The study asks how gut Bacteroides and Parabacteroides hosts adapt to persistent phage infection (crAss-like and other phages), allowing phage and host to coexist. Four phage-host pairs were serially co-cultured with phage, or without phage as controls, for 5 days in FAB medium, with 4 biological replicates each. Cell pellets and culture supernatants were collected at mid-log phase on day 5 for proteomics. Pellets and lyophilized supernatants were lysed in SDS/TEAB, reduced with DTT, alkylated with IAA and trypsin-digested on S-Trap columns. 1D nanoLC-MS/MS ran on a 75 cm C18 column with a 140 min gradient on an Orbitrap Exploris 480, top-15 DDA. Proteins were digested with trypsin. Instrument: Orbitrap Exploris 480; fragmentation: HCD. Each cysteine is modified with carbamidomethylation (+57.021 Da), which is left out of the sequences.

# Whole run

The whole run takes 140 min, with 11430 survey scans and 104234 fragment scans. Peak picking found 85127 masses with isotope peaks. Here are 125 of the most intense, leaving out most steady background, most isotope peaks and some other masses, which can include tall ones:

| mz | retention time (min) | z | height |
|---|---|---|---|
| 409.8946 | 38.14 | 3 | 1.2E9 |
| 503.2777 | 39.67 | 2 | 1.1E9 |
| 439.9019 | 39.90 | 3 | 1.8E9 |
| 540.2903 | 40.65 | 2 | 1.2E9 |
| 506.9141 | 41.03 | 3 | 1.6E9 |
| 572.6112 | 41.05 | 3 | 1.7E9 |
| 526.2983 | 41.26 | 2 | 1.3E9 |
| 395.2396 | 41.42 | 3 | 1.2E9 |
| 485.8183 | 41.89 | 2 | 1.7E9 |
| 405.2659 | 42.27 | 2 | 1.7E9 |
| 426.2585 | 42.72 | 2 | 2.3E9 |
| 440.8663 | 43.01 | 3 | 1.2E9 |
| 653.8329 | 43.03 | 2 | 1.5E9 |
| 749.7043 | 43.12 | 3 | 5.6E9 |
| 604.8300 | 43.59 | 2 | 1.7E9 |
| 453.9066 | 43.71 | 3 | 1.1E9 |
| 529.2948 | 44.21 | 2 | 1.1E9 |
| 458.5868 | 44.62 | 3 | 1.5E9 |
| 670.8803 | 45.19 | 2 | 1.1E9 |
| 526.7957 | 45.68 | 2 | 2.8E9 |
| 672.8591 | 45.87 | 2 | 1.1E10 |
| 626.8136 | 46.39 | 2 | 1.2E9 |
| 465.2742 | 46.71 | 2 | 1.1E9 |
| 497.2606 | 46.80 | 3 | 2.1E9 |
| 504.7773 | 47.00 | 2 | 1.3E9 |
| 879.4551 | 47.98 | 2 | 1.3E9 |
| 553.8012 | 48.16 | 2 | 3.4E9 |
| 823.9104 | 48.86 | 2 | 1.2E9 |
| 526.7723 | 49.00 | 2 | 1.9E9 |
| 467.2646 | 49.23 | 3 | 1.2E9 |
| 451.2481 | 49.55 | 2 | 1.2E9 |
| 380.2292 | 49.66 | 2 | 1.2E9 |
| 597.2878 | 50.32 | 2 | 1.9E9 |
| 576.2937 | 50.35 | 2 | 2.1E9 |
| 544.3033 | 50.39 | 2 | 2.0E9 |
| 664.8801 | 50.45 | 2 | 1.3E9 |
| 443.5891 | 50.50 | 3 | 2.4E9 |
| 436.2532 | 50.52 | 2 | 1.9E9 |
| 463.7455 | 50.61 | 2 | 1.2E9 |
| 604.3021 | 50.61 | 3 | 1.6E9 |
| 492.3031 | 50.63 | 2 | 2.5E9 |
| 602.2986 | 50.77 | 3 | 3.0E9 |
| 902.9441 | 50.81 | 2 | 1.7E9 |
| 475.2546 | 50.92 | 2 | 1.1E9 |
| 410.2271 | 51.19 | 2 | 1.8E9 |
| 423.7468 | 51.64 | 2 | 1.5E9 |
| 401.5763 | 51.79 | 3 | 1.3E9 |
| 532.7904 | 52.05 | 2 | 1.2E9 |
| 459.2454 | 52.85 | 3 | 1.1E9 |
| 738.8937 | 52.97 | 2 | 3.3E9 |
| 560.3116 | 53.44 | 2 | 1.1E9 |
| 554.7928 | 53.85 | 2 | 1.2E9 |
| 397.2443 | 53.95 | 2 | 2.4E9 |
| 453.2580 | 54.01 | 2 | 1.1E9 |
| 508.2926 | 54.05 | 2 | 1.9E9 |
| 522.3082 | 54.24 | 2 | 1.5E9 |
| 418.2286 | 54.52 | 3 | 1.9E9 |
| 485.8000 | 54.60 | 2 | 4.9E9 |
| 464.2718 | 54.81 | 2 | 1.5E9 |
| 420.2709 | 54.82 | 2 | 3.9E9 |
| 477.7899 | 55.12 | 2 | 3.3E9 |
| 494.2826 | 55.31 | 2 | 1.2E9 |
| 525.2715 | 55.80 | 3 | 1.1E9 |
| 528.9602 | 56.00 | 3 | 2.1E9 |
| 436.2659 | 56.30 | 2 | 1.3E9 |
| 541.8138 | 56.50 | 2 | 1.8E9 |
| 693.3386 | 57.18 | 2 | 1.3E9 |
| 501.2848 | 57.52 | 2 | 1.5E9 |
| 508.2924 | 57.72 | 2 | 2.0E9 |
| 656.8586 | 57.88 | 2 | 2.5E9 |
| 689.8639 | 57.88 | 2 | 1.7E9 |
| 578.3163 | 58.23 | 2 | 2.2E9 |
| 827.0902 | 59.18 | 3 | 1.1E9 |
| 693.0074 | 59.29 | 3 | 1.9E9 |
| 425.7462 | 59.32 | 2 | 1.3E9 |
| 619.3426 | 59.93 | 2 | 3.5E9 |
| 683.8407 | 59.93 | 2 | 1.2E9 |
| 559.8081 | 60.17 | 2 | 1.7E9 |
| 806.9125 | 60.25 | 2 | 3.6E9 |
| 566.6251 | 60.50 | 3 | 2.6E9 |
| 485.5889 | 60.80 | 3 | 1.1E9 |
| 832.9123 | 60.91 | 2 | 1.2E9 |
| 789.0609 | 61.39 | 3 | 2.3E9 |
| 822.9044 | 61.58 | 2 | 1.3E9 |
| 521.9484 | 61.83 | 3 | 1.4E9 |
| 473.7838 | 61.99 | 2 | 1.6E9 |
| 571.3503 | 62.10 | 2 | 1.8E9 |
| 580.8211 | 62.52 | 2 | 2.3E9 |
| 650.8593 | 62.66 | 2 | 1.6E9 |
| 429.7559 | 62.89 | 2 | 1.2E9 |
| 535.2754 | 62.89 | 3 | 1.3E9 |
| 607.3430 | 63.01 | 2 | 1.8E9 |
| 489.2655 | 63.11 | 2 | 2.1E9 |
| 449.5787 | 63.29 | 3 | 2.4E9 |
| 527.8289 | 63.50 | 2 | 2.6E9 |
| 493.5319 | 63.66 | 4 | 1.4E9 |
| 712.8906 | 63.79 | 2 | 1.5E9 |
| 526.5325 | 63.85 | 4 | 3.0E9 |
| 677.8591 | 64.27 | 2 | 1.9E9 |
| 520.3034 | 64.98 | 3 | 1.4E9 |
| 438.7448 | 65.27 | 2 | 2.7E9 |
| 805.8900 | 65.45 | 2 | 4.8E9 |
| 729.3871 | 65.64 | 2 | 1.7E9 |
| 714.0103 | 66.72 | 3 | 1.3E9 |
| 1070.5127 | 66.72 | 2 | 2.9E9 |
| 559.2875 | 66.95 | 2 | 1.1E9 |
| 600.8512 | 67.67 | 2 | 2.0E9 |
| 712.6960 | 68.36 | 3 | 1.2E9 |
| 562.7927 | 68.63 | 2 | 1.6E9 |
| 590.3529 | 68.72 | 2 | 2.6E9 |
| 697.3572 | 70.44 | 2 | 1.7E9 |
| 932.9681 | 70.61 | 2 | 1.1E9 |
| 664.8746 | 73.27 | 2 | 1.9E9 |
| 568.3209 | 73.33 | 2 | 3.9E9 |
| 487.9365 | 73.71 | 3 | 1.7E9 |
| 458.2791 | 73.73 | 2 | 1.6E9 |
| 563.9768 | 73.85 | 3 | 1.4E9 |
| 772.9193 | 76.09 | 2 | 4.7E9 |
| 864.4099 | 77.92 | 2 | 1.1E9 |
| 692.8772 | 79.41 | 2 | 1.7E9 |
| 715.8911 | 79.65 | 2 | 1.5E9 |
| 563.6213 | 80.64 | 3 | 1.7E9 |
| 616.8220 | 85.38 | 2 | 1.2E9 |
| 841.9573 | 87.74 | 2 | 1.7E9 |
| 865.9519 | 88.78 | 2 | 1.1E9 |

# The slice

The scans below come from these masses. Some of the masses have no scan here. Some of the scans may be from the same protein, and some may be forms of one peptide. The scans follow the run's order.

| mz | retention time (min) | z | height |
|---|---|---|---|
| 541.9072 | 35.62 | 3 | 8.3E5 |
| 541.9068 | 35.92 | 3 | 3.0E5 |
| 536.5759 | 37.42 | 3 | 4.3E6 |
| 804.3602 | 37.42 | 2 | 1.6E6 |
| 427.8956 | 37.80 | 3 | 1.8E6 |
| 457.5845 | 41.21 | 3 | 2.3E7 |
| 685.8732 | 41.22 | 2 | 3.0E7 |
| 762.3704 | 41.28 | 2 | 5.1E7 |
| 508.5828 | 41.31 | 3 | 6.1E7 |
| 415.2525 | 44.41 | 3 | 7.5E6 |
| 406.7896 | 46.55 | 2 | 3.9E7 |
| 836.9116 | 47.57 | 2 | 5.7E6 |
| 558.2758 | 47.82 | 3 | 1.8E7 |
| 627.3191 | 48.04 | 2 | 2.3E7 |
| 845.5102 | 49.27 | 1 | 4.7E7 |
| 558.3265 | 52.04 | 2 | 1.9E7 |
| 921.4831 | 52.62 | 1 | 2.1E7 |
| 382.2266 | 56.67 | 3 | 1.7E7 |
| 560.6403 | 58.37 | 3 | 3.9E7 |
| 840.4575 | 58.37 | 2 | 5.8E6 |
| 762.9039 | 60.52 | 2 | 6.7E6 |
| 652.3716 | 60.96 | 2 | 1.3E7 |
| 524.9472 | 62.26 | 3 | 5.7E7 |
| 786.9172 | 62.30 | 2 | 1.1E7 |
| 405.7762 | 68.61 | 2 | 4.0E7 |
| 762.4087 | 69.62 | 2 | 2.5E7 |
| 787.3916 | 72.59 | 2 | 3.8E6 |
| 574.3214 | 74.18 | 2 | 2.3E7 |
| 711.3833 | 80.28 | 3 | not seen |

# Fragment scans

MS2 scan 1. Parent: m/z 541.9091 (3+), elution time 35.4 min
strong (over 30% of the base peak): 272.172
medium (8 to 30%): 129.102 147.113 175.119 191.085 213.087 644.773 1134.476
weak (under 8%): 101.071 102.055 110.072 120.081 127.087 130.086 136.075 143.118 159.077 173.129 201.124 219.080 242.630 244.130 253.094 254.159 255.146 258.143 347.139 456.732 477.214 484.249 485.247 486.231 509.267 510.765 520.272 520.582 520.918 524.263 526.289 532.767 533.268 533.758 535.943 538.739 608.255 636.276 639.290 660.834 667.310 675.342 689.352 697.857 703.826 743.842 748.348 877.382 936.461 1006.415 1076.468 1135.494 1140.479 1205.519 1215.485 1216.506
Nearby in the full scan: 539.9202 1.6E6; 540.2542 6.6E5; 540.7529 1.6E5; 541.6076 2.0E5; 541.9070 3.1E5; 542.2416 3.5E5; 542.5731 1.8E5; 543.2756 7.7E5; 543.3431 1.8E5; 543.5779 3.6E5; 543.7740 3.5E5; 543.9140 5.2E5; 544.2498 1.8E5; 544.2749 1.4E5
Proposed sequence: M[Oxidation]AQEERYSEPDPR (confidence 90%)
Source protein: Bifunctional aspartate kinase/homoserine dehydrogenase I (DWX27_11010, A0A3E4IJW3, Bacteroides intestinalis)
What each peak is:
- y2, 272.172
- a2, 191.085
- y1, 175.119
- Imm-E, 102.055
- Imm-Y, 136.075
- y2-NH3, 255.146
- Imm-Q, 101.071
- y4^2, 242.630
- b2, 219.080
- b3, 347.139
- y4, 484.249
- y10^2, 639.290
- y2-H2O, 254.159
- b9-CH4SO, 1076.468

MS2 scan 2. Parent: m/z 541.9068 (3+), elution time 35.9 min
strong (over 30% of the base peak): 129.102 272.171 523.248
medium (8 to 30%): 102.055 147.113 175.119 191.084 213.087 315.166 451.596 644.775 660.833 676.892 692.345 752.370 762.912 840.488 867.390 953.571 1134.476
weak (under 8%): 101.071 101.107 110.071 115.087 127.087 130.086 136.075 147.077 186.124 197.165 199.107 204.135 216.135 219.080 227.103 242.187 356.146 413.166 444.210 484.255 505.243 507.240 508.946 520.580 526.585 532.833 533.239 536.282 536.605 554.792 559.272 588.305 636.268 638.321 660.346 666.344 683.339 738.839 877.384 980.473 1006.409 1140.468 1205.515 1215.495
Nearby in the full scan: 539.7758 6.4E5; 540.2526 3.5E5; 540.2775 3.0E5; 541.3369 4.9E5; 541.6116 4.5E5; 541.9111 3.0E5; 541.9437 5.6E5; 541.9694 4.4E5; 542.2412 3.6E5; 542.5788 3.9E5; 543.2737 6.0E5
Same precursor as scan 1. Recurring here: scan 1's b2, y1, y2 and y4.
Proposed sequence: M[Oxidation]AQEERYSEPDPR (confidence 90%)
Source protein: Bifunctional aspartate kinase/homoserine dehydrogenase I (DWX27_11010, A0A3E4IJW3, Bacteroides intestinalis)
What each peak is:
- y2, 272.171
- y1, 175.119
- a2, 191.084
- Imm-E, 102.055
- Imm-Y, 136.075
- y4, 484.255
- b2, 219.080
- Imm-Q, 101.071
- b9, 1140.468
- y12^2, 738.839

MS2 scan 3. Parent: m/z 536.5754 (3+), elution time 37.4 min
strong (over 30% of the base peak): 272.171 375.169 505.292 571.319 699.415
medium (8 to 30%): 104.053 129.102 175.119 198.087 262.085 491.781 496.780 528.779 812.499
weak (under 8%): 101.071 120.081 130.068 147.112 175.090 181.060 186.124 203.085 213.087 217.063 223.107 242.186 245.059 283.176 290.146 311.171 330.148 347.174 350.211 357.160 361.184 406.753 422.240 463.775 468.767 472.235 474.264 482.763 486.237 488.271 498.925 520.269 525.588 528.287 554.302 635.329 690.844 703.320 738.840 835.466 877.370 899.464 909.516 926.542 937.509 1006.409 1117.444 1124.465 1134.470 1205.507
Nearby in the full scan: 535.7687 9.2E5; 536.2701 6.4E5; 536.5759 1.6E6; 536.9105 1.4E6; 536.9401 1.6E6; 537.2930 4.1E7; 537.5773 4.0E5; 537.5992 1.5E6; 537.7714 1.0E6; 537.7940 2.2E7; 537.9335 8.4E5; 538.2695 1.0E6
Relative to scan 2, this peptide measures about 15.99 Da lighter. The peaks in common include that scan's y1, y2 and y12^2. Moved by the same mass: that scan's b2 to 203.085, b9 to 1124.465.
Proposed sequence: MAQEERYSEPDPR (confidence 90%)
Source protein: Bifunctional aspartate kinase/homoserine dehydrogenase I (DWX27_11010, A0A3E4IJW3, Bacteroides intestinalis)
What each peak is:
- y2, 272.171
- y1, 175.119
- Imm-M, 104.053
- a2, 175.090
- Imm-Q, 101.071
- y12^2, 738.840
- b2, 203.085
- y11^2, 703.320
- b9, 1124.465
Probable second peptide in the scan: M[Oxidation]NIKPLADR/2 at m/z 537.29, with b2 262.085, y2 290.146, y3 361.184, b3 375.169, y4 474.264, y5 571.319, y6 699.415, y7 812.499, b8 899.464, y8 926.542

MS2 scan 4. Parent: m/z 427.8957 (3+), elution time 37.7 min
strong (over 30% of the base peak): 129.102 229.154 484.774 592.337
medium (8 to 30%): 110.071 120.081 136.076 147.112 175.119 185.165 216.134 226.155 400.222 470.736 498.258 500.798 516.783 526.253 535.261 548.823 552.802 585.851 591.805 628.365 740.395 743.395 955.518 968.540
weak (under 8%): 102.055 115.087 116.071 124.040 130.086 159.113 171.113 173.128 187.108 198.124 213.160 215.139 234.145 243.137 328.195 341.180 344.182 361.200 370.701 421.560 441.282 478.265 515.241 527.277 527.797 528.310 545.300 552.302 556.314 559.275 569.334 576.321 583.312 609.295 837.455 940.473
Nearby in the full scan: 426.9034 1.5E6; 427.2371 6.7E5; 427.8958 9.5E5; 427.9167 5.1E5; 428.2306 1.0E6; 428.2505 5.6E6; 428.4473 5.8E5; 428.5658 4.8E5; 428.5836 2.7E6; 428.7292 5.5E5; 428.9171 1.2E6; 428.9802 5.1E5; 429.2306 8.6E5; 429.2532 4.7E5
Proposed sequence: VLEAENKHWR (confidence 99%)
Source protein: Bifunctional aspartate kinase/homoserine dehydrogenase I (DWX27_11010, A0A3E4IJW3, Bacteroides intestinalis)
What each peak is:
- a2, 185.165
- y5, 740.395
- y8^2, 535.261
- y9^2, 591.805
- y8-H2O^2, 526.253
- y3, 498.258
- y7^2, 470.736
- y1, 175.119
- Imm-H, 110.071
- y2, 361.200
- b2, 213.160
- Imm-E, 102.055
- y7, 940.473
- y5^2, 370.701

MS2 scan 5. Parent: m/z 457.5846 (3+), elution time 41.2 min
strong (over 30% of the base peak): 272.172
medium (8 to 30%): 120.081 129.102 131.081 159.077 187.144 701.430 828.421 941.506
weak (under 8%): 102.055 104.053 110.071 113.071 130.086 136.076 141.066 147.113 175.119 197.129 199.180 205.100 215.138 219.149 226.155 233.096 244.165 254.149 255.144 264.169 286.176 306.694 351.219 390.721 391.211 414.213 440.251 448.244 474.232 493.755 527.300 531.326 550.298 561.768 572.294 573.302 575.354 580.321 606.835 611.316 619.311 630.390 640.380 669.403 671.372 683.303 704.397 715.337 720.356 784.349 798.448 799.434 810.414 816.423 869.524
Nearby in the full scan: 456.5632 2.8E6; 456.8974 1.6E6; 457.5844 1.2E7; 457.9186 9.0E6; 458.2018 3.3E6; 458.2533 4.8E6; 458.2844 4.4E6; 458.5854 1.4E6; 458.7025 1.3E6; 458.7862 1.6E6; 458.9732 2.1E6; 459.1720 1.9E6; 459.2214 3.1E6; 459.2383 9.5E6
Proposed sequence: GTIIRQEVSDPR (confidence 99%)
Source protein: Bifunctional aspartate kinase/homoserine dehydrogenase I (DWX27_11010, A0A3E4IJW3, Bacteroides intestinalis)
What each peak is:
- y2, 272.172
- internal TI-CO, 187.144
- a2, 131.081
- b2, 159.077
- y1, 175.119
- b3-H2O, 254.149
- b7, 798.448
- internal TI, 215.138
- y10^2, 606.835
- b10^2, 550.298
- y4, 474.232
- y2-NH3, 255.144
- y5, 573.302
- b2-H2O, 141.066
- Imm-E, 102.055
- a3, 244.165
- b7-H2O^2, 390.721
- b8-H2O^2, 440.251
- internal TI-H2O, 197.129
- b6, 669.403
- internal RQE, 414.213
- y8^2, 493.755
- b7-NH3^2, 391.211

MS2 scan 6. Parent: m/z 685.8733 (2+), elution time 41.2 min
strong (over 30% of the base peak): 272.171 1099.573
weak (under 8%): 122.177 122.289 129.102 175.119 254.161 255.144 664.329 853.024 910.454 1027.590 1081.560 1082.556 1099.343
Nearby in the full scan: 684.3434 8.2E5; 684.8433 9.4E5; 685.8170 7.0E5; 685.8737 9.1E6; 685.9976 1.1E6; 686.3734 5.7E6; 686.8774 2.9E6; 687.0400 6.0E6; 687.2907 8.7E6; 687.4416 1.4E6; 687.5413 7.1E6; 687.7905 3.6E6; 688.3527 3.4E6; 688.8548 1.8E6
Proposed sequence: GTIIRQEVSDPR (confidence 60%); else another sequence or form (confidence 40%)
Source protein: Bifunctional aspartate kinase/homoserine dehydrogenase I (DWX27_11010, A0A3E4IJW3, Bacteroides intestinalis), if the peptide is right
What each peak is:
- y2, 272.171
- b10, 1099.573
- y1, 175.119
- y2-NH3, 255.144
- y2-H2O, 254.161
- b10-NH3, 1082.556
- b10-H2O, 1081.560

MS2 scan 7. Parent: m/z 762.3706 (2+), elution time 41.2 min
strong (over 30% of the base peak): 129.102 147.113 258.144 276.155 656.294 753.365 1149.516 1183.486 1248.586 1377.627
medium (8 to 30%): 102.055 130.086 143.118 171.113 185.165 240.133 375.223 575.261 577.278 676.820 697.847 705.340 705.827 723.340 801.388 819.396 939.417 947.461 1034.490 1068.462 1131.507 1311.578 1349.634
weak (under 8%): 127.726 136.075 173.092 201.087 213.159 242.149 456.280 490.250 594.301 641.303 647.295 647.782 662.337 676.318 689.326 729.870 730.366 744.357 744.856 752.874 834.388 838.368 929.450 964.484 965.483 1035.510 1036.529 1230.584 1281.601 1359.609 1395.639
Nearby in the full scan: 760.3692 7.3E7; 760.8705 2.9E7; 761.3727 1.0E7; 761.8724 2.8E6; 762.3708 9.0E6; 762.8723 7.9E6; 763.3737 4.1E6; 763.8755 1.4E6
Proposed sequence: EAGYRLEQSDVEK (confidence 99%)
Source protein: Bifunctional aspartate kinase/homoserine dehydrogenase I (DWX27_11010, A0A3E4IJW3, Bacteroides intestinalis)
What each peak is:
- b10, 1149.516
- prec-H2O^2, 753.365
- y1-H2O, 129.102
- y1, 147.113
- b12, 1377.627
- b11, 1248.586
- y2, 276.155
- y2-H2O, 258.144
- y3, 375.223
- y1-NH3, 130.086
- y12^2, 697.847
- b8, 947.461
- b10^2, 575.261
- b7, 819.396
- b5, 577.278
- a1, 102.055
- b10-H2O, 1131.507
- b7-H2O, 801.388
- a12, 1349.634
- b9, 1034.490
- y6, 705.340
- b2, 201.087
- a2, 173.092
- y11^2, 662.337
- y4, 490.250
- b12-H2O, 1359.609
- Imm-Y, 136.075
- y7, 834.388
- b11-H2O, 1230.584
- b8-H2O, 929.450

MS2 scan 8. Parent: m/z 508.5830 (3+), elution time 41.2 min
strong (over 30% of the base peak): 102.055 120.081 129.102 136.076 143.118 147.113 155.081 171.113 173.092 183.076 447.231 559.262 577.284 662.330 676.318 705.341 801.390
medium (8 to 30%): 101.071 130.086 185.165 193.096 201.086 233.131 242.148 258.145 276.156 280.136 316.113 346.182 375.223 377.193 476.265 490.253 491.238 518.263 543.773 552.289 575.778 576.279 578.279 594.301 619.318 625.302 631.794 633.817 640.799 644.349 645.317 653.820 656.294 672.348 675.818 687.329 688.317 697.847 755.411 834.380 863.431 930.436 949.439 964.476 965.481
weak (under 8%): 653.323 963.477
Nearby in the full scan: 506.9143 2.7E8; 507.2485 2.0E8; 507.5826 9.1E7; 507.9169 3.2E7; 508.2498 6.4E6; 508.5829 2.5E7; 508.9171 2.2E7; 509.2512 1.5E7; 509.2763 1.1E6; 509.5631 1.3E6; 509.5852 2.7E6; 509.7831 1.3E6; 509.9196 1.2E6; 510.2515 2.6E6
Same neutral mass as scan 7, in a different charge state and at about the same time. Recurring here: scan 7's y1, y2, y3, y4, y6, y7, y11^2 and y12^2.
Proposed sequence: EAGYRLEQSDVEK (confidence 99%)
Source protein: Bifunctional aspartate kinase/homoserine dehydrogenase I (DWX27_11010, A0A3E4IJW3, Bacteroides intestinalis)
What each peak is:
- y11^2, 662.330
- b5-H2O, 559.262
- a1, 102.055
- y1-H2O, 129.102
- a2, 173.092
- b7-H2O, 801.390
- Imm-Y, 136.076
- b2-H2O, 183.076
- y1, 147.113
- y6, 705.341
- b6-H2O, 672.348
- y11-NH3^2, 653.820
- y6-NH3, 688.317
- y9^2, 552.289
- y2, 276.156
- Imm-Q, 101.071
- y1-NH3, 130.086
- y3, 375.223
- b2, 201.086
- y12^2, 697.847
- y9-NH3^2, 543.773
- b5-H2O^2, 280.136
- y4, 490.253
- y2-H2O, 258.145
- y10^2, 633.817
- y7, 834.380
- internal GYR, 377.193
- y6-H2O, 687.329
- b8-NH3, 930.436
- y10-NH3^2, 625.302
- y11-H2O^2, 653.323

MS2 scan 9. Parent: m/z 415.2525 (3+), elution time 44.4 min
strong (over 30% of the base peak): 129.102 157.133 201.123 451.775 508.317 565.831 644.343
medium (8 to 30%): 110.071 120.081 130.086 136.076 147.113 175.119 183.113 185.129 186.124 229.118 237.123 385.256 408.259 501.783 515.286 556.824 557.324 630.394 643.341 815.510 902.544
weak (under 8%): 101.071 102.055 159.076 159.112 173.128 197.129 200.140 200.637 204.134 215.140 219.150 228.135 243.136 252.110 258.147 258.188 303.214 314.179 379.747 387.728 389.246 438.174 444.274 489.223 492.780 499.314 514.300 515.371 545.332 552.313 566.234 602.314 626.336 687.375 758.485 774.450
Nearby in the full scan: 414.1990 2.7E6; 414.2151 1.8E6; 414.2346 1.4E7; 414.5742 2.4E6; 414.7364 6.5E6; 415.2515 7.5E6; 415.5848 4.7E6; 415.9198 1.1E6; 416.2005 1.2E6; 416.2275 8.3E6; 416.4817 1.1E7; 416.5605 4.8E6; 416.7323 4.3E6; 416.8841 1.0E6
Proposed sequence: IDLSGKDVIRK (confidence 99%)
Source protein: Bifunctional aspartate kinase/homoserine dehydrogenase I (DWX27_11010, A0A3E4IJW3, Bacteroides intestinalis)
What each peak is:
- y10^2, 565.831
- y1-H2O, 129.102
- y9^2, 508.317
- y8^2, 451.775
- a2, 201.123
- b2, 229.118
- y5, 630.394
- y8, 902.544
- y1, 147.113
- y7^2, 408.259
- y7, 815.510
- y10-H2O^2 iso1, 557.324
- y10-H2O^2, 556.824
- y1-NH3, 130.086
- internal GK, 186.124
- y4, 515.371
- y3-NH3^2, 200.140
- y6, 758.485
- y6^2, 379.747
- y2, 303.214
- internal LSG, 258.147
- y9-H2O^2, 499.314
- y4^2, 258.188

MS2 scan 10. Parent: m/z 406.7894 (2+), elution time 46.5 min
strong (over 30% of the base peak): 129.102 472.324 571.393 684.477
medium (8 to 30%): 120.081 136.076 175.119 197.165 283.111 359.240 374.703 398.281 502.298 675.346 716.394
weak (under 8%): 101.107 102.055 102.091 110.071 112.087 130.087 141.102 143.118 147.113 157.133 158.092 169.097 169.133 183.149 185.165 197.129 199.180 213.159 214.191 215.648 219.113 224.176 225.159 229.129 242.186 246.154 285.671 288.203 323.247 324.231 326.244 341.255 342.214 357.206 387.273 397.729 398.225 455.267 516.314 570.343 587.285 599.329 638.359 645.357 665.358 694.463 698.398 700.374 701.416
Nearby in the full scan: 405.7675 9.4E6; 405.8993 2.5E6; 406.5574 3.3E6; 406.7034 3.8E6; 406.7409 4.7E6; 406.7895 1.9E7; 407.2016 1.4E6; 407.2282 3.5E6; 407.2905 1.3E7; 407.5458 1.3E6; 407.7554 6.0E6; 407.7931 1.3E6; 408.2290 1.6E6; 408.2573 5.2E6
Proposed sequence: KLVILAR (confidence 99%)
Source protein: Bifunctional aspartate kinase/homoserine dehydrogenase I (DWX27_11010, A0A3E4IJW3, Bacteroides intestinalis)
What each peak is:
- y5, 571.393
- y6, 684.477
- y4, 472.324
- y1, 175.119
- y3, 359.240
- a1, 101.107
- b2-NH3, 225.159
- b2, 242.186
- b2-H2O, 224.176
- internal LV-CO, 185.165
- internal LV, 213.159
- b3, 341.255
- y3-NH3, 342.214
- y2, 246.154
- y2-NH3, 229.129
- y1-NH3, 158.092
- b3-H2O, 323.247
- b3-NH3, 324.231
- a2, 214.191
- internal LVI, 326.244
- Imm-R-NH3, 112.087

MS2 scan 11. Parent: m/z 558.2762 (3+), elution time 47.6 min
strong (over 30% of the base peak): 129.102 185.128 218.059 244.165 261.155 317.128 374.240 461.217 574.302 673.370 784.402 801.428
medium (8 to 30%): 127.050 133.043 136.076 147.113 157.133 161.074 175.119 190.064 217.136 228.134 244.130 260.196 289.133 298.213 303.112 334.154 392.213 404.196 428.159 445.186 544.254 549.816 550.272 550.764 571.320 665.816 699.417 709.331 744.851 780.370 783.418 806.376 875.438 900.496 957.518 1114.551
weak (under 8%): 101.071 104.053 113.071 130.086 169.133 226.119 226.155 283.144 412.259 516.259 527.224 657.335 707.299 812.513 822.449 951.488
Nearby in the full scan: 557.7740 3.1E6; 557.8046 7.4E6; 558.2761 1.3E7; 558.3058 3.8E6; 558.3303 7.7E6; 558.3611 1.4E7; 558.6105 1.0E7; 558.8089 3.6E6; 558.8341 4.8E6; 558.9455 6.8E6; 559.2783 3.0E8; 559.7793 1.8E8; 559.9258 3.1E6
Proposed sequence: IAASSEYENYRELK (confidence 99%)
Source protein: Bifunctional aspartate kinase/homoserine dehydrogenase I (DWX27_11010, A0A3E4IJW3, Bacteroides intestinalis)
What each peak is:
- b2, 185.128
- y1-H2O, 129.102
- y12^2, 744.851
- a2, 157.133
- y13^2, 780.370
- y1, 147.113
- y11^2, 709.331
- Imm-Y, 136.076
- y8, 1114.551
- y10^2, 665.816
- y2, 260.196
- y7, 951.488
- y6, 822.449
- y1-NH3, 130.086

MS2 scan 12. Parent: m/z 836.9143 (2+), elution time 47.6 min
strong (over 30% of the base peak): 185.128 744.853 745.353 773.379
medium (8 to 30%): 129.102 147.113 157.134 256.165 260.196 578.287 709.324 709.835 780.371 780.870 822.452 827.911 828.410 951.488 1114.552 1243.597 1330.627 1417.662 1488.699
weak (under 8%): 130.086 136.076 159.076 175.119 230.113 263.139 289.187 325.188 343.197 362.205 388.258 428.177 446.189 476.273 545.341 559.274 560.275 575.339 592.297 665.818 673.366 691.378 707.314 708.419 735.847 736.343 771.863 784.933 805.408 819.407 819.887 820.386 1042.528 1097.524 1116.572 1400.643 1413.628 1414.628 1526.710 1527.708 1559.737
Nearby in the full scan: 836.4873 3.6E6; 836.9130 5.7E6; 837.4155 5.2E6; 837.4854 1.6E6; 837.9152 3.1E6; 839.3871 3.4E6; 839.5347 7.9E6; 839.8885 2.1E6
Same neutral mass as scan 11, at another charge and at about the same time. Shared peaks include that scan's y1, y2, y6, y7, y8, y10^2, y12^2 and y13^2.
Proposed sequence: IAASSEYENYRELK (confidence 99%)
Source protein: Bifunctional aspartate kinase/homoserine dehydrogenase I (DWX27_11010, A0A3E4IJW3, Bacteroides intestinalis)
What each peak is:
- b2, 185.128
- y12^2 iso1, 745.353
- y12^2, 744.853
- y13^2 iso1, 780.870
- y8, 1114.552
- y13^2, 780.371
- a2, 157.134
- y11, 1417.662
- y10, 1330.627
- y7, 951.488
- y12, 1488.699
- b3, 256.165
- prec-H2O^2 iso1, 828.410
- y1, 147.113
- y2, 260.196
- y6, 822.452
- y9, 1243.597
- y1-H2O, 129.102
- prec-H2O^2, 827.911
- b12 iso1, 1414.628
- b12, 1413.628
- y1-NH3, 130.086
- y10^2, 665.818
- b4, 343.197
- y4, 545.341
- y5-NH3, 691.378
- y13, 1559.737
- b13 iso1, 1527.708
- y12-NH3^2, 736.343
- b12^2, 707.314
- b13, 1526.710
- internal AS, 159.076
- b4-H2O, 325.188
- y13-NH3^2, 771.863
- y12-H2O^2, 735.847
- y8-NH3, 1097.524
- Imm-Y, 136.076
- internal AAS, 230.113
- b6, 559.274
- y11-NH3, 1400.643

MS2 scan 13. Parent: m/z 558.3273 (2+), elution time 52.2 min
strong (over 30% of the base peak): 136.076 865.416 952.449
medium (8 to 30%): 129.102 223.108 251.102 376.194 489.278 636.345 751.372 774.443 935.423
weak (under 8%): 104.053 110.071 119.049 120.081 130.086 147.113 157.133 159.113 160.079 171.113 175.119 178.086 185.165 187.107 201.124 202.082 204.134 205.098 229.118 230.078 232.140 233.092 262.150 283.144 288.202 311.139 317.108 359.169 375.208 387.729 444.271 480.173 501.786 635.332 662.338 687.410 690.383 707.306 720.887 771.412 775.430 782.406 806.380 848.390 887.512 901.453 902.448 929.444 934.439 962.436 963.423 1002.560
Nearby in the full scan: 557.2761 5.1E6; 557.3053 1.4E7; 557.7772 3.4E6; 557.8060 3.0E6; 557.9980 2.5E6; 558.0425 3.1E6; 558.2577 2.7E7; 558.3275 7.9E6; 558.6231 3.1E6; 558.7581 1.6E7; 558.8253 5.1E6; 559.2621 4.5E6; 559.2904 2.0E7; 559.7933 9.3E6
Relative to scan 9, the neutral mass is about 128.10 Da lighter. The peaks in common include that scan's b2. Shifted by that mass, divided by the ion's charge: scan 9's y2 to 175.119 (y1 here), y7 to 687.410 (y6 here), y8 to 774.443 (y7 here), y8^2 to 387.729 (y7^2 here), y9^2 to 444.271 (y8^2 here).
Proposed sequence: IDLSGKDVIR (confidence 90%)
Source protein: Bifunctional aspartate kinase/homoserine dehydrogenase I (DWX27_11010, A0A3E4IJW3, Bacteroides intestinalis)
What each peak is:
- y7, 774.443
- y8^2, 444.271
- y9^2, 501.786
- y1, 175.119
- b2, 229.118
- a2, 201.124
- y6, 687.410
- y9, 1002.560
- y7^2, 387.729
- y2, 288.202
Probable second peptide in the scan: YSNDFLNSR/2 at m/z 558.26, with b2 251.102, y2 262.150, y3 376.194, b4 480.173, y4 489.278, y5 636.345, y6 751.372, y7 865.416, y8 952.449

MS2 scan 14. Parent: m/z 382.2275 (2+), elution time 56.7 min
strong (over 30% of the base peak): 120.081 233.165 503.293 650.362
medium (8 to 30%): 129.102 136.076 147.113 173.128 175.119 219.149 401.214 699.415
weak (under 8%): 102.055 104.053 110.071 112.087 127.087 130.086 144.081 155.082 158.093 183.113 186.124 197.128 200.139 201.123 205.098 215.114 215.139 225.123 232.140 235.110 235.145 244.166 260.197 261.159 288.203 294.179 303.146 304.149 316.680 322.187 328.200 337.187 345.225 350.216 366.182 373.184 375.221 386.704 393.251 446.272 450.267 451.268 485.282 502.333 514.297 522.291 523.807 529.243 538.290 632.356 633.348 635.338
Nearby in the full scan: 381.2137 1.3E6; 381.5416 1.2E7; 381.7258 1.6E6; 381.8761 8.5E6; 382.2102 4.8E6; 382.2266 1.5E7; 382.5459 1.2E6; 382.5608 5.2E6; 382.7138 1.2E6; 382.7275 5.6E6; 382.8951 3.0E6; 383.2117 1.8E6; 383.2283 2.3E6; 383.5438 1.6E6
Proposed sequence: LFGTLGR (confidence 98%)
Source protein: Bifunctional aspartate kinase/homoserine dehydrogenase I (DWX27_11010, A0A3E4IJW3, Bacteroides intestinalis)
What each peak is:
- y5, 503.293
- Imm-F, 120.081
- a2, 233.165
- y6, 650.362
- y1, 175.119
- b4-H2O, 401.214
- y5-H2O, 485.282
- internal TL-H2O, 197.128
- b2, 261.159
- b5-H2O, 514.297
- y4, 446.272
- y3, 345.225
- y2, 232.140
- y1-NH3, 158.093
- y2-NH3, 215.114
- y6-H2O, 632.356
- internal TL, 215.139
- y3-NH3, 328.200
- Imm-R-NH3, 112.087
- y6-H2O^2, 316.680
- internal FG, 205.098

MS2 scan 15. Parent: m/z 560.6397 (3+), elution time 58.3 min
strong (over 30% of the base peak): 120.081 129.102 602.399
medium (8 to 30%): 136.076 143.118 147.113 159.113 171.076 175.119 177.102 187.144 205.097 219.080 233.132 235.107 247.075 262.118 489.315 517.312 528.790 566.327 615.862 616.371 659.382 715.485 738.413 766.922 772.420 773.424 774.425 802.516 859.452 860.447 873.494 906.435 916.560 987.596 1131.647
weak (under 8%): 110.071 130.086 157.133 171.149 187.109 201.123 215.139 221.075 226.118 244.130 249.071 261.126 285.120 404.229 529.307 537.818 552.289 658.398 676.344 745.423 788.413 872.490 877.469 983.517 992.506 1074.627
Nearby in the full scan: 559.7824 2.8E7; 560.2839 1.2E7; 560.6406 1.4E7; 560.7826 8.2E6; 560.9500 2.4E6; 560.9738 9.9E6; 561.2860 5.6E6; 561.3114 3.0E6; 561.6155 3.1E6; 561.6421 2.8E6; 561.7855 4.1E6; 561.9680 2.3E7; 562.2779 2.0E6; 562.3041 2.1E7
Proposed sequence: FGGTSVGSANSILSVKR (confidence 99%)
Source protein: Bifunctional aspartate kinase/homoserine dehydrogenase I (DWX27_11010, A0A3E4IJW3, Bacteroides intestinalis)
What each peak is:
- Imm-F, 120.081
- y5, 602.399
- y11^2, 566.327
- y11, 1131.647
- y13^2, 659.382
- b2, 205.097
- y4, 489.315
- y1, 175.119
- a2, 177.102
- y7, 802.516
- y8, 916.560
- y16^2, 766.922
- y12^2, 615.862
- y6, 715.485
- internal SV-CO, 159.113
- b3, 262.118
- y15^2, 738.413
- y9, 987.596
- internal SVG, 244.130
- y10, 1074.627
- internal SI, 201.123
- internal SV, 187.109
- y10^2, 537.818
- y10-NH3^2, 529.307
- internal SVG-H2O, 226.118

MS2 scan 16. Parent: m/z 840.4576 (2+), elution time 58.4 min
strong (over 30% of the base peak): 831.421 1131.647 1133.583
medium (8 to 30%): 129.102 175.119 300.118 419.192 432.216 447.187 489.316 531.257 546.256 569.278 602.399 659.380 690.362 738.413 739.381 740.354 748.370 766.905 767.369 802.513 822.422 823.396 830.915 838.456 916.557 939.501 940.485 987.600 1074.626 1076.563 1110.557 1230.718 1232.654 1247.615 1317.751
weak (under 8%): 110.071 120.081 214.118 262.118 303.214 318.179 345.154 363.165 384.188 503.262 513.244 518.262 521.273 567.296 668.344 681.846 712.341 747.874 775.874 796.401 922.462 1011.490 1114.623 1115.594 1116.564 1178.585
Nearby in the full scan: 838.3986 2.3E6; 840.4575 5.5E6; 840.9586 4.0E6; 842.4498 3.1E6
The same neutral mass as scan 15, at another charge and at about the same time. Recurring here: scan 15's y5, y7, y8, y9, y10, y11, y13^2 and y15^2.
Proposed sequence: FGGTSVGSANSILSVKR (confidence 99%)
Source protein: Bifunctional aspartate kinase/homoserine dehydrogenase I (DWX27_11010, A0A3E4IJW3, Bacteroides intestinalis)
What each peak is:
- y11, 1131.647
- y12, 1230.718
- y10, 1074.626
- y13, 1317.751
- y8, 916.557
- y9, 987.600
- y1, 175.119
- y4, 489.316
- b6-H2O, 531.257
- y5, 602.399
- y13^2, 659.380
- y15^2, 738.413
- y7, 802.513
- Imm-F, 120.081
- b4, 363.165
- b4-H2O, 345.154
- y2, 303.214
- y11-NH3, 1114.623
- b3, 262.118

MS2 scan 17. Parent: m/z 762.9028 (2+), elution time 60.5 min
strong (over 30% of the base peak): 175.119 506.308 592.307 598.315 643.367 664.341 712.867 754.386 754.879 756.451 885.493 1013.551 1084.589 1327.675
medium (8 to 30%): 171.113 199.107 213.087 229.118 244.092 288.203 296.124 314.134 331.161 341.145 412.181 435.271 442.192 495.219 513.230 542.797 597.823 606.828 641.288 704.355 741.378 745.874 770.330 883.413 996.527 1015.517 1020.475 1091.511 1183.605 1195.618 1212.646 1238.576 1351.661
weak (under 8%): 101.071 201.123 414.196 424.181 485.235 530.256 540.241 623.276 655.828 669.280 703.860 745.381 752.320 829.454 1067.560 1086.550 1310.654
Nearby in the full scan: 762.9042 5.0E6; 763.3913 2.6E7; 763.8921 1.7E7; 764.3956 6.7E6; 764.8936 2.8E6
Proposed sequence: EVIPAGEGQVELQR (confidence 90%)
Source protein: Bifunctional aspartate kinase/homoserine dehydrogenase I (DWX27_11010, A0A3E4IJW3, Bacteroides intestinalis)
What each peak is:
- y11^2, 592.307
- prec-NH3^2, 754.386
- y1, 175.119
- y11, 1183.605
- b2, 229.118
- y9, 1015.517
- a2, 201.123
- y7, 829.454
- Imm-Q, 101.071
- y10, 1086.550

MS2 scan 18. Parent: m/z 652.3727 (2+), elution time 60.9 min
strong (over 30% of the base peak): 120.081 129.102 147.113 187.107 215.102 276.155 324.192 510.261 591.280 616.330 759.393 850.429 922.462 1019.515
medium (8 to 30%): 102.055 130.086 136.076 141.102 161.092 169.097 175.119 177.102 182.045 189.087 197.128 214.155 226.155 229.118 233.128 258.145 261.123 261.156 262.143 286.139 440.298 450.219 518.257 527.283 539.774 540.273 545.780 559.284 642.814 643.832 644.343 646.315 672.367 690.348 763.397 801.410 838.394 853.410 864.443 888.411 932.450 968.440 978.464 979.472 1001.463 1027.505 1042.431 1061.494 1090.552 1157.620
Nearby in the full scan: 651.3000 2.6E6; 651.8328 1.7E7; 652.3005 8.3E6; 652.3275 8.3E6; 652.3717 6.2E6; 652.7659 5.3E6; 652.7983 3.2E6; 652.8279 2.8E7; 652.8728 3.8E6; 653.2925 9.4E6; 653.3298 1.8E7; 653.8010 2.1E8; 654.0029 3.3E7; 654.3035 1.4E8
Proposed sequence: RALVPGFISTDK (confidence 90%)
Source protein: Bifunctional aspartate kinase/homoserine dehydrogenase I (DWX27_11010, A0A3E4IJW3, Bacteroides intestinalis)
What each peak is:
- Imm-F, 120.081
- y1-H2O, 129.102
- y1, 147.113
- y1-NH3, 130.086
- b11, 1157.620
- b4, 440.298
- y8, 864.443
- y4, 450.219
- y2, 262.143
Probable second peptide in the scan: DVAPYLQAADNK/2 at m/z 652.83, with b2 215.102, y2 261.156, b3 286.139, y5 518.257, y6 646.315, y8 922.462, y9 1019.515, y10 1090.552

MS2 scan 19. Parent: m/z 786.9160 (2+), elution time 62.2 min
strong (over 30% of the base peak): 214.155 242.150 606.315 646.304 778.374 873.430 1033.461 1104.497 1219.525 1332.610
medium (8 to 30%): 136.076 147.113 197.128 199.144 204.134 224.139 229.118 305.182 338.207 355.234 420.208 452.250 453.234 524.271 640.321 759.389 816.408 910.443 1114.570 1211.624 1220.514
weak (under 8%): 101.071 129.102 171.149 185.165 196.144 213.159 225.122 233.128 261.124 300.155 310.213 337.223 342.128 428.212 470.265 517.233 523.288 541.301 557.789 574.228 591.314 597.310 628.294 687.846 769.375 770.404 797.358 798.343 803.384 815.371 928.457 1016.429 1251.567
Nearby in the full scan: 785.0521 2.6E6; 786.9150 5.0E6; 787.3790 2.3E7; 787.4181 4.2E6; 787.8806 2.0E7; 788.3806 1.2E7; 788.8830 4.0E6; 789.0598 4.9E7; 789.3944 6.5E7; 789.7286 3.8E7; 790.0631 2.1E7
Proposed sequence: VVYPPTIYPVCHK (confidence 99%)
Source protein: Bifunctional aspartate kinase/homoserine dehydrogenase I (DWX27_11010, A0A3E4IJW3, Bacteroides intestinalis)
What each peak is:
- y10^2, 606.315
- y9, 1114.570
- y10, 1211.624
- Imm-Y, 136.076
- b2, 199.144
- y5, 640.321
- y1, 147.113
- a2, 171.149
- y1-H2O, 129.102
- y10-H2O^2, 597.310
- y9^2, 557.789
- y6, 803.384
- y11^2, 687.846
Probable second peptide in the scan: QLIDACGGLPEDTGK/2 at m/z 787.38, with y2 204.134, b2 242.150, y3 305.182, b3 355.234, y4 420.208, b5 541.301, y6 646.304, y7 759.389, b8 815.371, y8 816.408, y9 873.430, b9 928.457, y10 1033.461, y11 1104.497, y12 1219.525, y13 1332.610

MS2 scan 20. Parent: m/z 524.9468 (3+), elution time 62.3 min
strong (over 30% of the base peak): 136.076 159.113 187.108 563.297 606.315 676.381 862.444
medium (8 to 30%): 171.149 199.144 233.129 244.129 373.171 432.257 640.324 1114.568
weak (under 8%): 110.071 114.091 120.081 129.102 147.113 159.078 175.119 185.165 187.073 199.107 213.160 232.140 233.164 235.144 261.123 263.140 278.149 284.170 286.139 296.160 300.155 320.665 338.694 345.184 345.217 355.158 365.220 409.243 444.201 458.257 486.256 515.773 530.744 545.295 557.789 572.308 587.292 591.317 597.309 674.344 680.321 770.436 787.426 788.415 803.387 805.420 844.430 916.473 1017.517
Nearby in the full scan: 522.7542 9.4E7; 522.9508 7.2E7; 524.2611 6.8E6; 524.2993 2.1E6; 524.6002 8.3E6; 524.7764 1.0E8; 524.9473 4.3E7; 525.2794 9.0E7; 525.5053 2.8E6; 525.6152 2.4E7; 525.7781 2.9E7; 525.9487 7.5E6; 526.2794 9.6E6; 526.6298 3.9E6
Same neutral mass as scan 19, at another charge and at about the same time. Shared peaks include scan 19's b2, y1, y5, y6, y9, y9^2 and y10^2.
Proposed sequence: VVYPPTIYPVCHK (confidence 99%)
Source protein: Bifunctional aspartate kinase/homoserine dehydrogenase I (DWX27_11010, A0A3E4IJW3, Bacteroides intestinalis)
What each peak is:
- Imm-Y, 136.076
- y10^2, 606.315
- a2, 171.149
- y5, 640.324
- y9, 1114.568
- b2, 199.144
- y6, 803.387
- y9^2, 557.789
- y1, 147.113
- internal PPTIY, 572.308
- y1-H2O, 129.102
- y3, 444.201
- y5^2, 320.665
- Imm-H, 110.071
- y8, 1017.517
- y2, 284.170
- internal PPTI, 409.243
- internal PPT, 296.160
- y10-H2O^2, 597.309
- internal PPT-H2O, 278.149
- y7, 916.473
Probable second peptide in the scan: SVGEIMSIGR/2 at m/z 524.78, with y1 175.119, b2 187.108, y2 232.140, b3 244.129, b4 373.171, y4 432.257, b5 486.256, y5 563.297, y6 676.381, y7 805.420, y8 862.444

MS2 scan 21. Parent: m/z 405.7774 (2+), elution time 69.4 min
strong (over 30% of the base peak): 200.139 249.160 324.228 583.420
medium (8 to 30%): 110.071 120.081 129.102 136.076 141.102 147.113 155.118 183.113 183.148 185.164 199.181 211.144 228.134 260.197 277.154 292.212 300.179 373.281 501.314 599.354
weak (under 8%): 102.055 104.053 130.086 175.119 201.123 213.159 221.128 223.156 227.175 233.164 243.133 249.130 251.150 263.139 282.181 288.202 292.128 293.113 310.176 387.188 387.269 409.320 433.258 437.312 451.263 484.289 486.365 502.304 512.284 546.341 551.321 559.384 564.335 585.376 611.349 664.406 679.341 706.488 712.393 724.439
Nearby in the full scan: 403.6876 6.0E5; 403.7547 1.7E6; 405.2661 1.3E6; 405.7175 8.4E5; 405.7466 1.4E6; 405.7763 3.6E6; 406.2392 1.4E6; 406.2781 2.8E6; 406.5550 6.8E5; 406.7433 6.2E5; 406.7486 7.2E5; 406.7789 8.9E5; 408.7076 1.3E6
Proposed sequence: NIPILIK (confidence 70%); else NIPIIIK (confidence 25%)
The I/L forms fit the peaks equally well.
Source protein: Bifunctional aspartate kinase/homoserine dehydrogenase I (DWX27_11010, A0A3E4IJW3, Bacteroides intestinalis)
What each peak is under the best match:
- a2, 200.139
- y5, 583.420
- internal IPI, 324.228
- y1, 147.113
- y5^2, 292.212
- y3, 373.281
- y1-H2O, 129.102
- b2, 228.134
- y2, 260.197
- y1-NH3, 130.086
- internal IPIL, 437.312
- y4, 486.365

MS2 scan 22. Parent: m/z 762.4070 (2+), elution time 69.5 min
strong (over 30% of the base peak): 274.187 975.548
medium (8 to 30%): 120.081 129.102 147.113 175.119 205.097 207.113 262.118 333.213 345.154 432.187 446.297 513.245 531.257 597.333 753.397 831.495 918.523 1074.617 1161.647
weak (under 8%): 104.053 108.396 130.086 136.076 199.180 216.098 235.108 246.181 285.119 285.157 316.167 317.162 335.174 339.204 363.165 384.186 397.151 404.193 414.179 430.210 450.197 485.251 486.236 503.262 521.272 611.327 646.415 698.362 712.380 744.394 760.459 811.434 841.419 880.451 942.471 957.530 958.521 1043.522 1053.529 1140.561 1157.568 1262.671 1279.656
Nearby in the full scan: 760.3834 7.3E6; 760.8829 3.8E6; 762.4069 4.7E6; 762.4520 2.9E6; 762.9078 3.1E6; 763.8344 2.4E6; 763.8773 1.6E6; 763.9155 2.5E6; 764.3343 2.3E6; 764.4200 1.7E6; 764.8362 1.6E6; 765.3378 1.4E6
Against scan 15, this peptide measures about 156.10 Da lighter. Recurring here: that scan's b2 and b3. Shifted by that mass: that scan's y4 to 333.213 (y3 here), y5 to 446.297 (y4 here), y7 to 646.415 (y6 here), y8 to 760.459 (y7 here), y9 to 831.495 (y8 here).
Proposed sequence: FGGTSVGSANSILSVK (confidence 99%)
Source protein: Bifunctional aspartate kinase/homoserine dehydrogenase I (DWX27_11010, A0A3E4IJW3, Bacteroides intestinalis)
What each peak is:
- y10, 975.548
- Imm-F, 120.081
- y12, 1161.647
- y11, 1074.617
- y9, 918.523
- y1, 147.113
- y3, 333.213
- y4, 446.297
- y8, 831.495
- y1-H2O, 129.102
- b5-H2O, 432.187
- prec-H2O^2, 753.397
- b3, 262.118
- b2, 205.097
- b6-H2O, 531.257
- b4-H2O, 345.154
- b4, 363.165
- y7, 760.459
- internal GGT, 216.098
- y2, 246.181
- a4, 335.174
- y10-H2O, 957.530
- y6, 646.415
- y10-NH3, 958.521
- b5, 450.197
- y1-NH3, 130.086

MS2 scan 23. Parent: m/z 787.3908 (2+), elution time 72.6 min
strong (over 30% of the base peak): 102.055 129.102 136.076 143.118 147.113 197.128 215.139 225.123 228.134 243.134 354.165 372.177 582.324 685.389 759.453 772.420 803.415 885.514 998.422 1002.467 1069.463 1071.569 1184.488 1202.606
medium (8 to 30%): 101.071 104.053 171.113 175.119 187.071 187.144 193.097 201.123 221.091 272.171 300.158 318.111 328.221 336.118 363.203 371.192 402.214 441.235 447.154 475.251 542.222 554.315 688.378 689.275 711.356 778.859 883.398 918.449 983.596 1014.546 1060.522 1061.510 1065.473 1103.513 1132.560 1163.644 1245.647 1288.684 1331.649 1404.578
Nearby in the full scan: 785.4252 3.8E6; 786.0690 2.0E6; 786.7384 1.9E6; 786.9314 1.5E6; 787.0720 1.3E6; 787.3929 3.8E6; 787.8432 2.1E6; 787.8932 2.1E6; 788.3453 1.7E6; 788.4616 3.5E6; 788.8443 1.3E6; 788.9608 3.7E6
Proposed sequence: EIEMGEISPIQAEK (confidence 99%)
Source protein: Bifunctional aspartate kinase/homoserine dehydrogenase I (DWX27_11010, A0A3E4IJW3, Bacteroides intestinalis)
What each peak is:
- a2, 215.139
- y7, 772.420
- y10, 1071.569
- y11, 1202.606
- y6, 685.389
- b3, 372.177
- b2, 243.134
- b3-H2O, 354.165
- b2-H2O, 225.123
- a1, 102.055
- y1-H2O, 129.102
- y1, 147.113
- y12, 1331.649
- Imm-Q, 101.071
- y9, 1014.546
- internal GE, 187.071
- y4, 475.251
- internal EMG, 318.111
- internal IS, 201.123
- Imm-M, 104.053
- b5-H2O, 542.222
- internal EMGE, 447.154
- b6, 689.275

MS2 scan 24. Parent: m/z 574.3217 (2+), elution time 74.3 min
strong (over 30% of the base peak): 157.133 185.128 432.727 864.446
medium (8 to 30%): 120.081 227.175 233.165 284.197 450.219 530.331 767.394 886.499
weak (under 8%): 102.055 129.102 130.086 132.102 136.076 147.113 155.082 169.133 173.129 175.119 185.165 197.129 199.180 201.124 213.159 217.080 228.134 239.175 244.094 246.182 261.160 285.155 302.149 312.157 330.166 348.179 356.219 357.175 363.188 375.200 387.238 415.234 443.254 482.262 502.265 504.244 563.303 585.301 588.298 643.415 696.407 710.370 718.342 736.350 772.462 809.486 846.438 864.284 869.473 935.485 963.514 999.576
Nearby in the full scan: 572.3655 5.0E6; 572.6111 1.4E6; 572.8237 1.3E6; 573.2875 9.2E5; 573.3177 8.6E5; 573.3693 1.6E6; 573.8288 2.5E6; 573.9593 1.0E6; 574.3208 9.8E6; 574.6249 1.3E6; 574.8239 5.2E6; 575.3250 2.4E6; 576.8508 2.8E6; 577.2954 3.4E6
Against scan 18, the neutral mass is about 156.10 Da lighter. Recurring here: that scan's y1, y4 and y8. Shifted by that mass: scan 18's b4 to 284.197 (b3 here).
Proposed sequence: ALVPGFISTDK (confidence 99%)
Source protein: Bifunctional aspartate kinase/homoserine dehydrogenase I (DWX27_11010, A0A3E4IJW3, Bacteroides intestinalis)
What each peak is:
- y8, 864.446
- b2, 185.128
- y8^2, 432.727
- a2, 157.133
- Imm-F, 120.081
- b9, 886.499
- y7, 767.394
- y4, 450.219
- b3, 284.197
- internal LV-CO, 185.165
- y9, 963.514
- y1-H2O, 129.102
- y1, 147.113
- internal PGF, 302.149
- y9^2, 482.262
- internal IS-CO, 173.129
- y6, 710.370
- y5, 563.303
- internal PG, 155.082
- y8-H2O, 846.438
- internal LV, 213.159
- internal IS, 201.124
- internal VP, 197.129
- internal PGFI, 415.234
- internal TD, 217.080
- internal PGFIS, 502.265
- y1-NH3, 130.086
- y3, 363.188
- internal VP-CO, 169.133
Probable second peptide in the scan: FLNEIGGGIVK/2 at m/z 573.82, with y2 246.182, b2 261.160, b3 375.200, b4 504.244, y6 530.331, y7 643.415, y10 999.576

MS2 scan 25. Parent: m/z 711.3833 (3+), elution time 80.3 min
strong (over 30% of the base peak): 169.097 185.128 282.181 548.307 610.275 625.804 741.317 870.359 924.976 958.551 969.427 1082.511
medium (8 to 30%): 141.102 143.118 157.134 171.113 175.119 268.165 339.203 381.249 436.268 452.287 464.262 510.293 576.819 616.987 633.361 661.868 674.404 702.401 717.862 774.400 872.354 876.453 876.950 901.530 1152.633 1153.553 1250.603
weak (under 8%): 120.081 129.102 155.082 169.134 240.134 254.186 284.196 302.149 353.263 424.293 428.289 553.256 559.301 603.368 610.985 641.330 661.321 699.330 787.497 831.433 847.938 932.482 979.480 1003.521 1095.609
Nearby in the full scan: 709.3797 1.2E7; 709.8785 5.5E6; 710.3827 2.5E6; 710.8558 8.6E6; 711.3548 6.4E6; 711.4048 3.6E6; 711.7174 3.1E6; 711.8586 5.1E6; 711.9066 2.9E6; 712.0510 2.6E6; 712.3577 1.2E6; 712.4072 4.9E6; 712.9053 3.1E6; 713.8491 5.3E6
Relative to scan 24, the neutral mass is about 984.50 Da heavier. Shared peaks include scan 24's b2 and b3. Shifted by that mass, divided by the ion's charge: scan 24's y8^2 to 924.976 (y18^2 here).
Proposed sequence: ALVPGFISTDKATGDVTNLGR (confidence 99%)
Source protein: Bifunctional aspartate kinase/homoserine dehydrogenase I (DWX27_11010, A0A3E4IJW3, Bacteroides intestinalis)
What each peak is:
- y18^2, 924.976
- b2, 185.128
- y18^3, 616.987
- b4, 381.249
- y1, 175.119
- a2, 157.134
- y14^2, 717.862
- y17^2 iso1, 876.950
- y17^2, 876.453
- y9, 932.482
- y10, 1003.521
- b3, 284.196
- y8, 831.433
- Imm-F, 120.081
- y16^2, 847.938
Probable second peptide in the scan: VAPAIVEMGCFAR/2 at m/z 710.85, with b2 171.113, b3 268.165, b4 339.203, b5 452.287, y4 553.256, y5 610.275, y6 741.317, y7 870.359, y8 969.427, y9 1082.511, y10 1153.553, y11 1250.603

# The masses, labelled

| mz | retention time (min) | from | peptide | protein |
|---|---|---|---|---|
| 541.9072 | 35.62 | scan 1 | M[Oxidation]AQEERYSEPDPR | Bifunctional aspartate kinase/homoserine dehydrogenase I (A0A3E4IJW3) |
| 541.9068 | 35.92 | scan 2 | M[Oxidation]AQEERYSEPDPR | Bifunctional aspartate kinase/homoserine dehydrogenase I (A0A3E4IJW3) |
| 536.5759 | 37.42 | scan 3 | MAQEERYSEPDPR | Bifunctional aspartate kinase/homoserine dehydrogenase I (A0A3E4IJW3) |
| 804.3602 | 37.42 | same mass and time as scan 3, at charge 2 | MAQEERYSEPDPR | Bifunctional aspartate kinase/homoserine dehydrogenase I (A0A3E4IJW3) |
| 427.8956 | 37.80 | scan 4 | VLEAENKHWR | Bifunctional aspartate kinase/homoserine dehydrogenase I (A0A3E4IJW3) |
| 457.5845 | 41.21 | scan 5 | GTIIRQEVSDPR | Bifunctional aspartate kinase/homoserine dehydrogenase I (A0A3E4IJW3) |
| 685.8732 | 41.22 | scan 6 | GTIIRQEVSDPR (uncertain) | Bifunctional aspartate kinase/homoserine dehydrogenase I (A0A3E4IJW3), if the peptide is right |
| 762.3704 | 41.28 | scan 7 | EAGYRLEQSDVEK | Bifunctional aspartate kinase/homoserine dehydrogenase I (A0A3E4IJW3) |
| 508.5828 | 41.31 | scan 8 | EAGYRLEQSDVEK | Bifunctional aspartate kinase/homoserine dehydrogenase I (A0A3E4IJW3) |
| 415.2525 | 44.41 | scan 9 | IDLSGKDVIRK | Bifunctional aspartate kinase/homoserine dehydrogenase I (A0A3E4IJW3) |
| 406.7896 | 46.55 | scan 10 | KLVILAR | Bifunctional aspartate kinase/homoserine dehydrogenase I (A0A3E4IJW3) |
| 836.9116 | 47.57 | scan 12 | IAASSEYENYRELK | Bifunctional aspartate kinase/homoserine dehydrogenase I (A0A3E4IJW3) |
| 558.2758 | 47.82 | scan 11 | IAASSEYENYRELK | Bifunctional aspartate kinase/homoserine dehydrogenase I (A0A3E4IJW3) |
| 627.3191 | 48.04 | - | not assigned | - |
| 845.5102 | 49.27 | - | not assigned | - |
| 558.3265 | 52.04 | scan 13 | IDLSGKDVIR | Bifunctional aspartate kinase/homoserine dehydrogenase I (A0A3E4IJW3) |
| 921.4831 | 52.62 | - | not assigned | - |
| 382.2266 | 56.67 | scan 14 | LFGTLGR | Bifunctional aspartate kinase/homoserine dehydrogenase I (A0A3E4IJW3) |
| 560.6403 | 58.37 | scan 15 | FGGTSVGSANSILSVKR | Bifunctional aspartate kinase/homoserine dehydrogenase I (A0A3E4IJW3) |
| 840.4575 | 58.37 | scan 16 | FGGTSVGSANSILSVKR | Bifunctional aspartate kinase/homoserine dehydrogenase I (A0A3E4IJW3) |
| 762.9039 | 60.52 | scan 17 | EVIPAGEGQVELQR | Bifunctional aspartate kinase/homoserine dehydrogenase I (A0A3E4IJW3) |
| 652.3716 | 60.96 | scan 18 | RALVPGFISTDK | Bifunctional aspartate kinase/homoserine dehydrogenase I (A0A3E4IJW3) |
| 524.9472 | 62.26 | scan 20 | VVYPPTIYPVCHK | Bifunctional aspartate kinase/homoserine dehydrogenase I (A0A3E4IJW3) |
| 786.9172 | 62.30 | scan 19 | VVYPPTIYPVCHK | Bifunctional aspartate kinase/homoserine dehydrogenase I (A0A3E4IJW3) |
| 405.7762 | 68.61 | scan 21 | NIPILIK (I or L uncertain) | Bifunctional aspartate kinase/homoserine dehydrogenase I (A0A3E4IJW3) |
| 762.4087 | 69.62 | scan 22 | FGGTSVGSANSILSVK | Bifunctional aspartate kinase/homoserine dehydrogenase I (A0A3E4IJW3) |
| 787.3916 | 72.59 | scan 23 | EIEMGEISPIQAEK | Bifunctional aspartate kinase/homoserine dehydrogenase I (A0A3E4IJW3) |
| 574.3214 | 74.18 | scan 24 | ALVPGFISTDK | Bifunctional aspartate kinase/homoserine dehydrogenase I (A0A3E4IJW3) |
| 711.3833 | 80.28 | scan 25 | ALVPGFISTDKATGDVTNLGR | Bifunctional aspartate kinase/homoserine dehydrogenase I (A0A3E4IJW3) |

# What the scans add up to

- Scans 1, 2, 3, 4, 5, 7, 8, 9, 10, 11, 12, 13, 14, 15, 16, 17, 18, 19, 20, 21, 22, 23, 24 and 25: 18 peptides of Bifunctional aspartate kinase/homoserine dehydrogenase I (DWX27_11010, A0A3E4IJW3, Bacteroides intestinalis). These scans cover residues 6-22, 76-89, 176-197, 257-276, 285-296, 375-388, 410-416, 576-589, 655-697 and 730-739 of its 810 residues. Scan 6 may belong here too.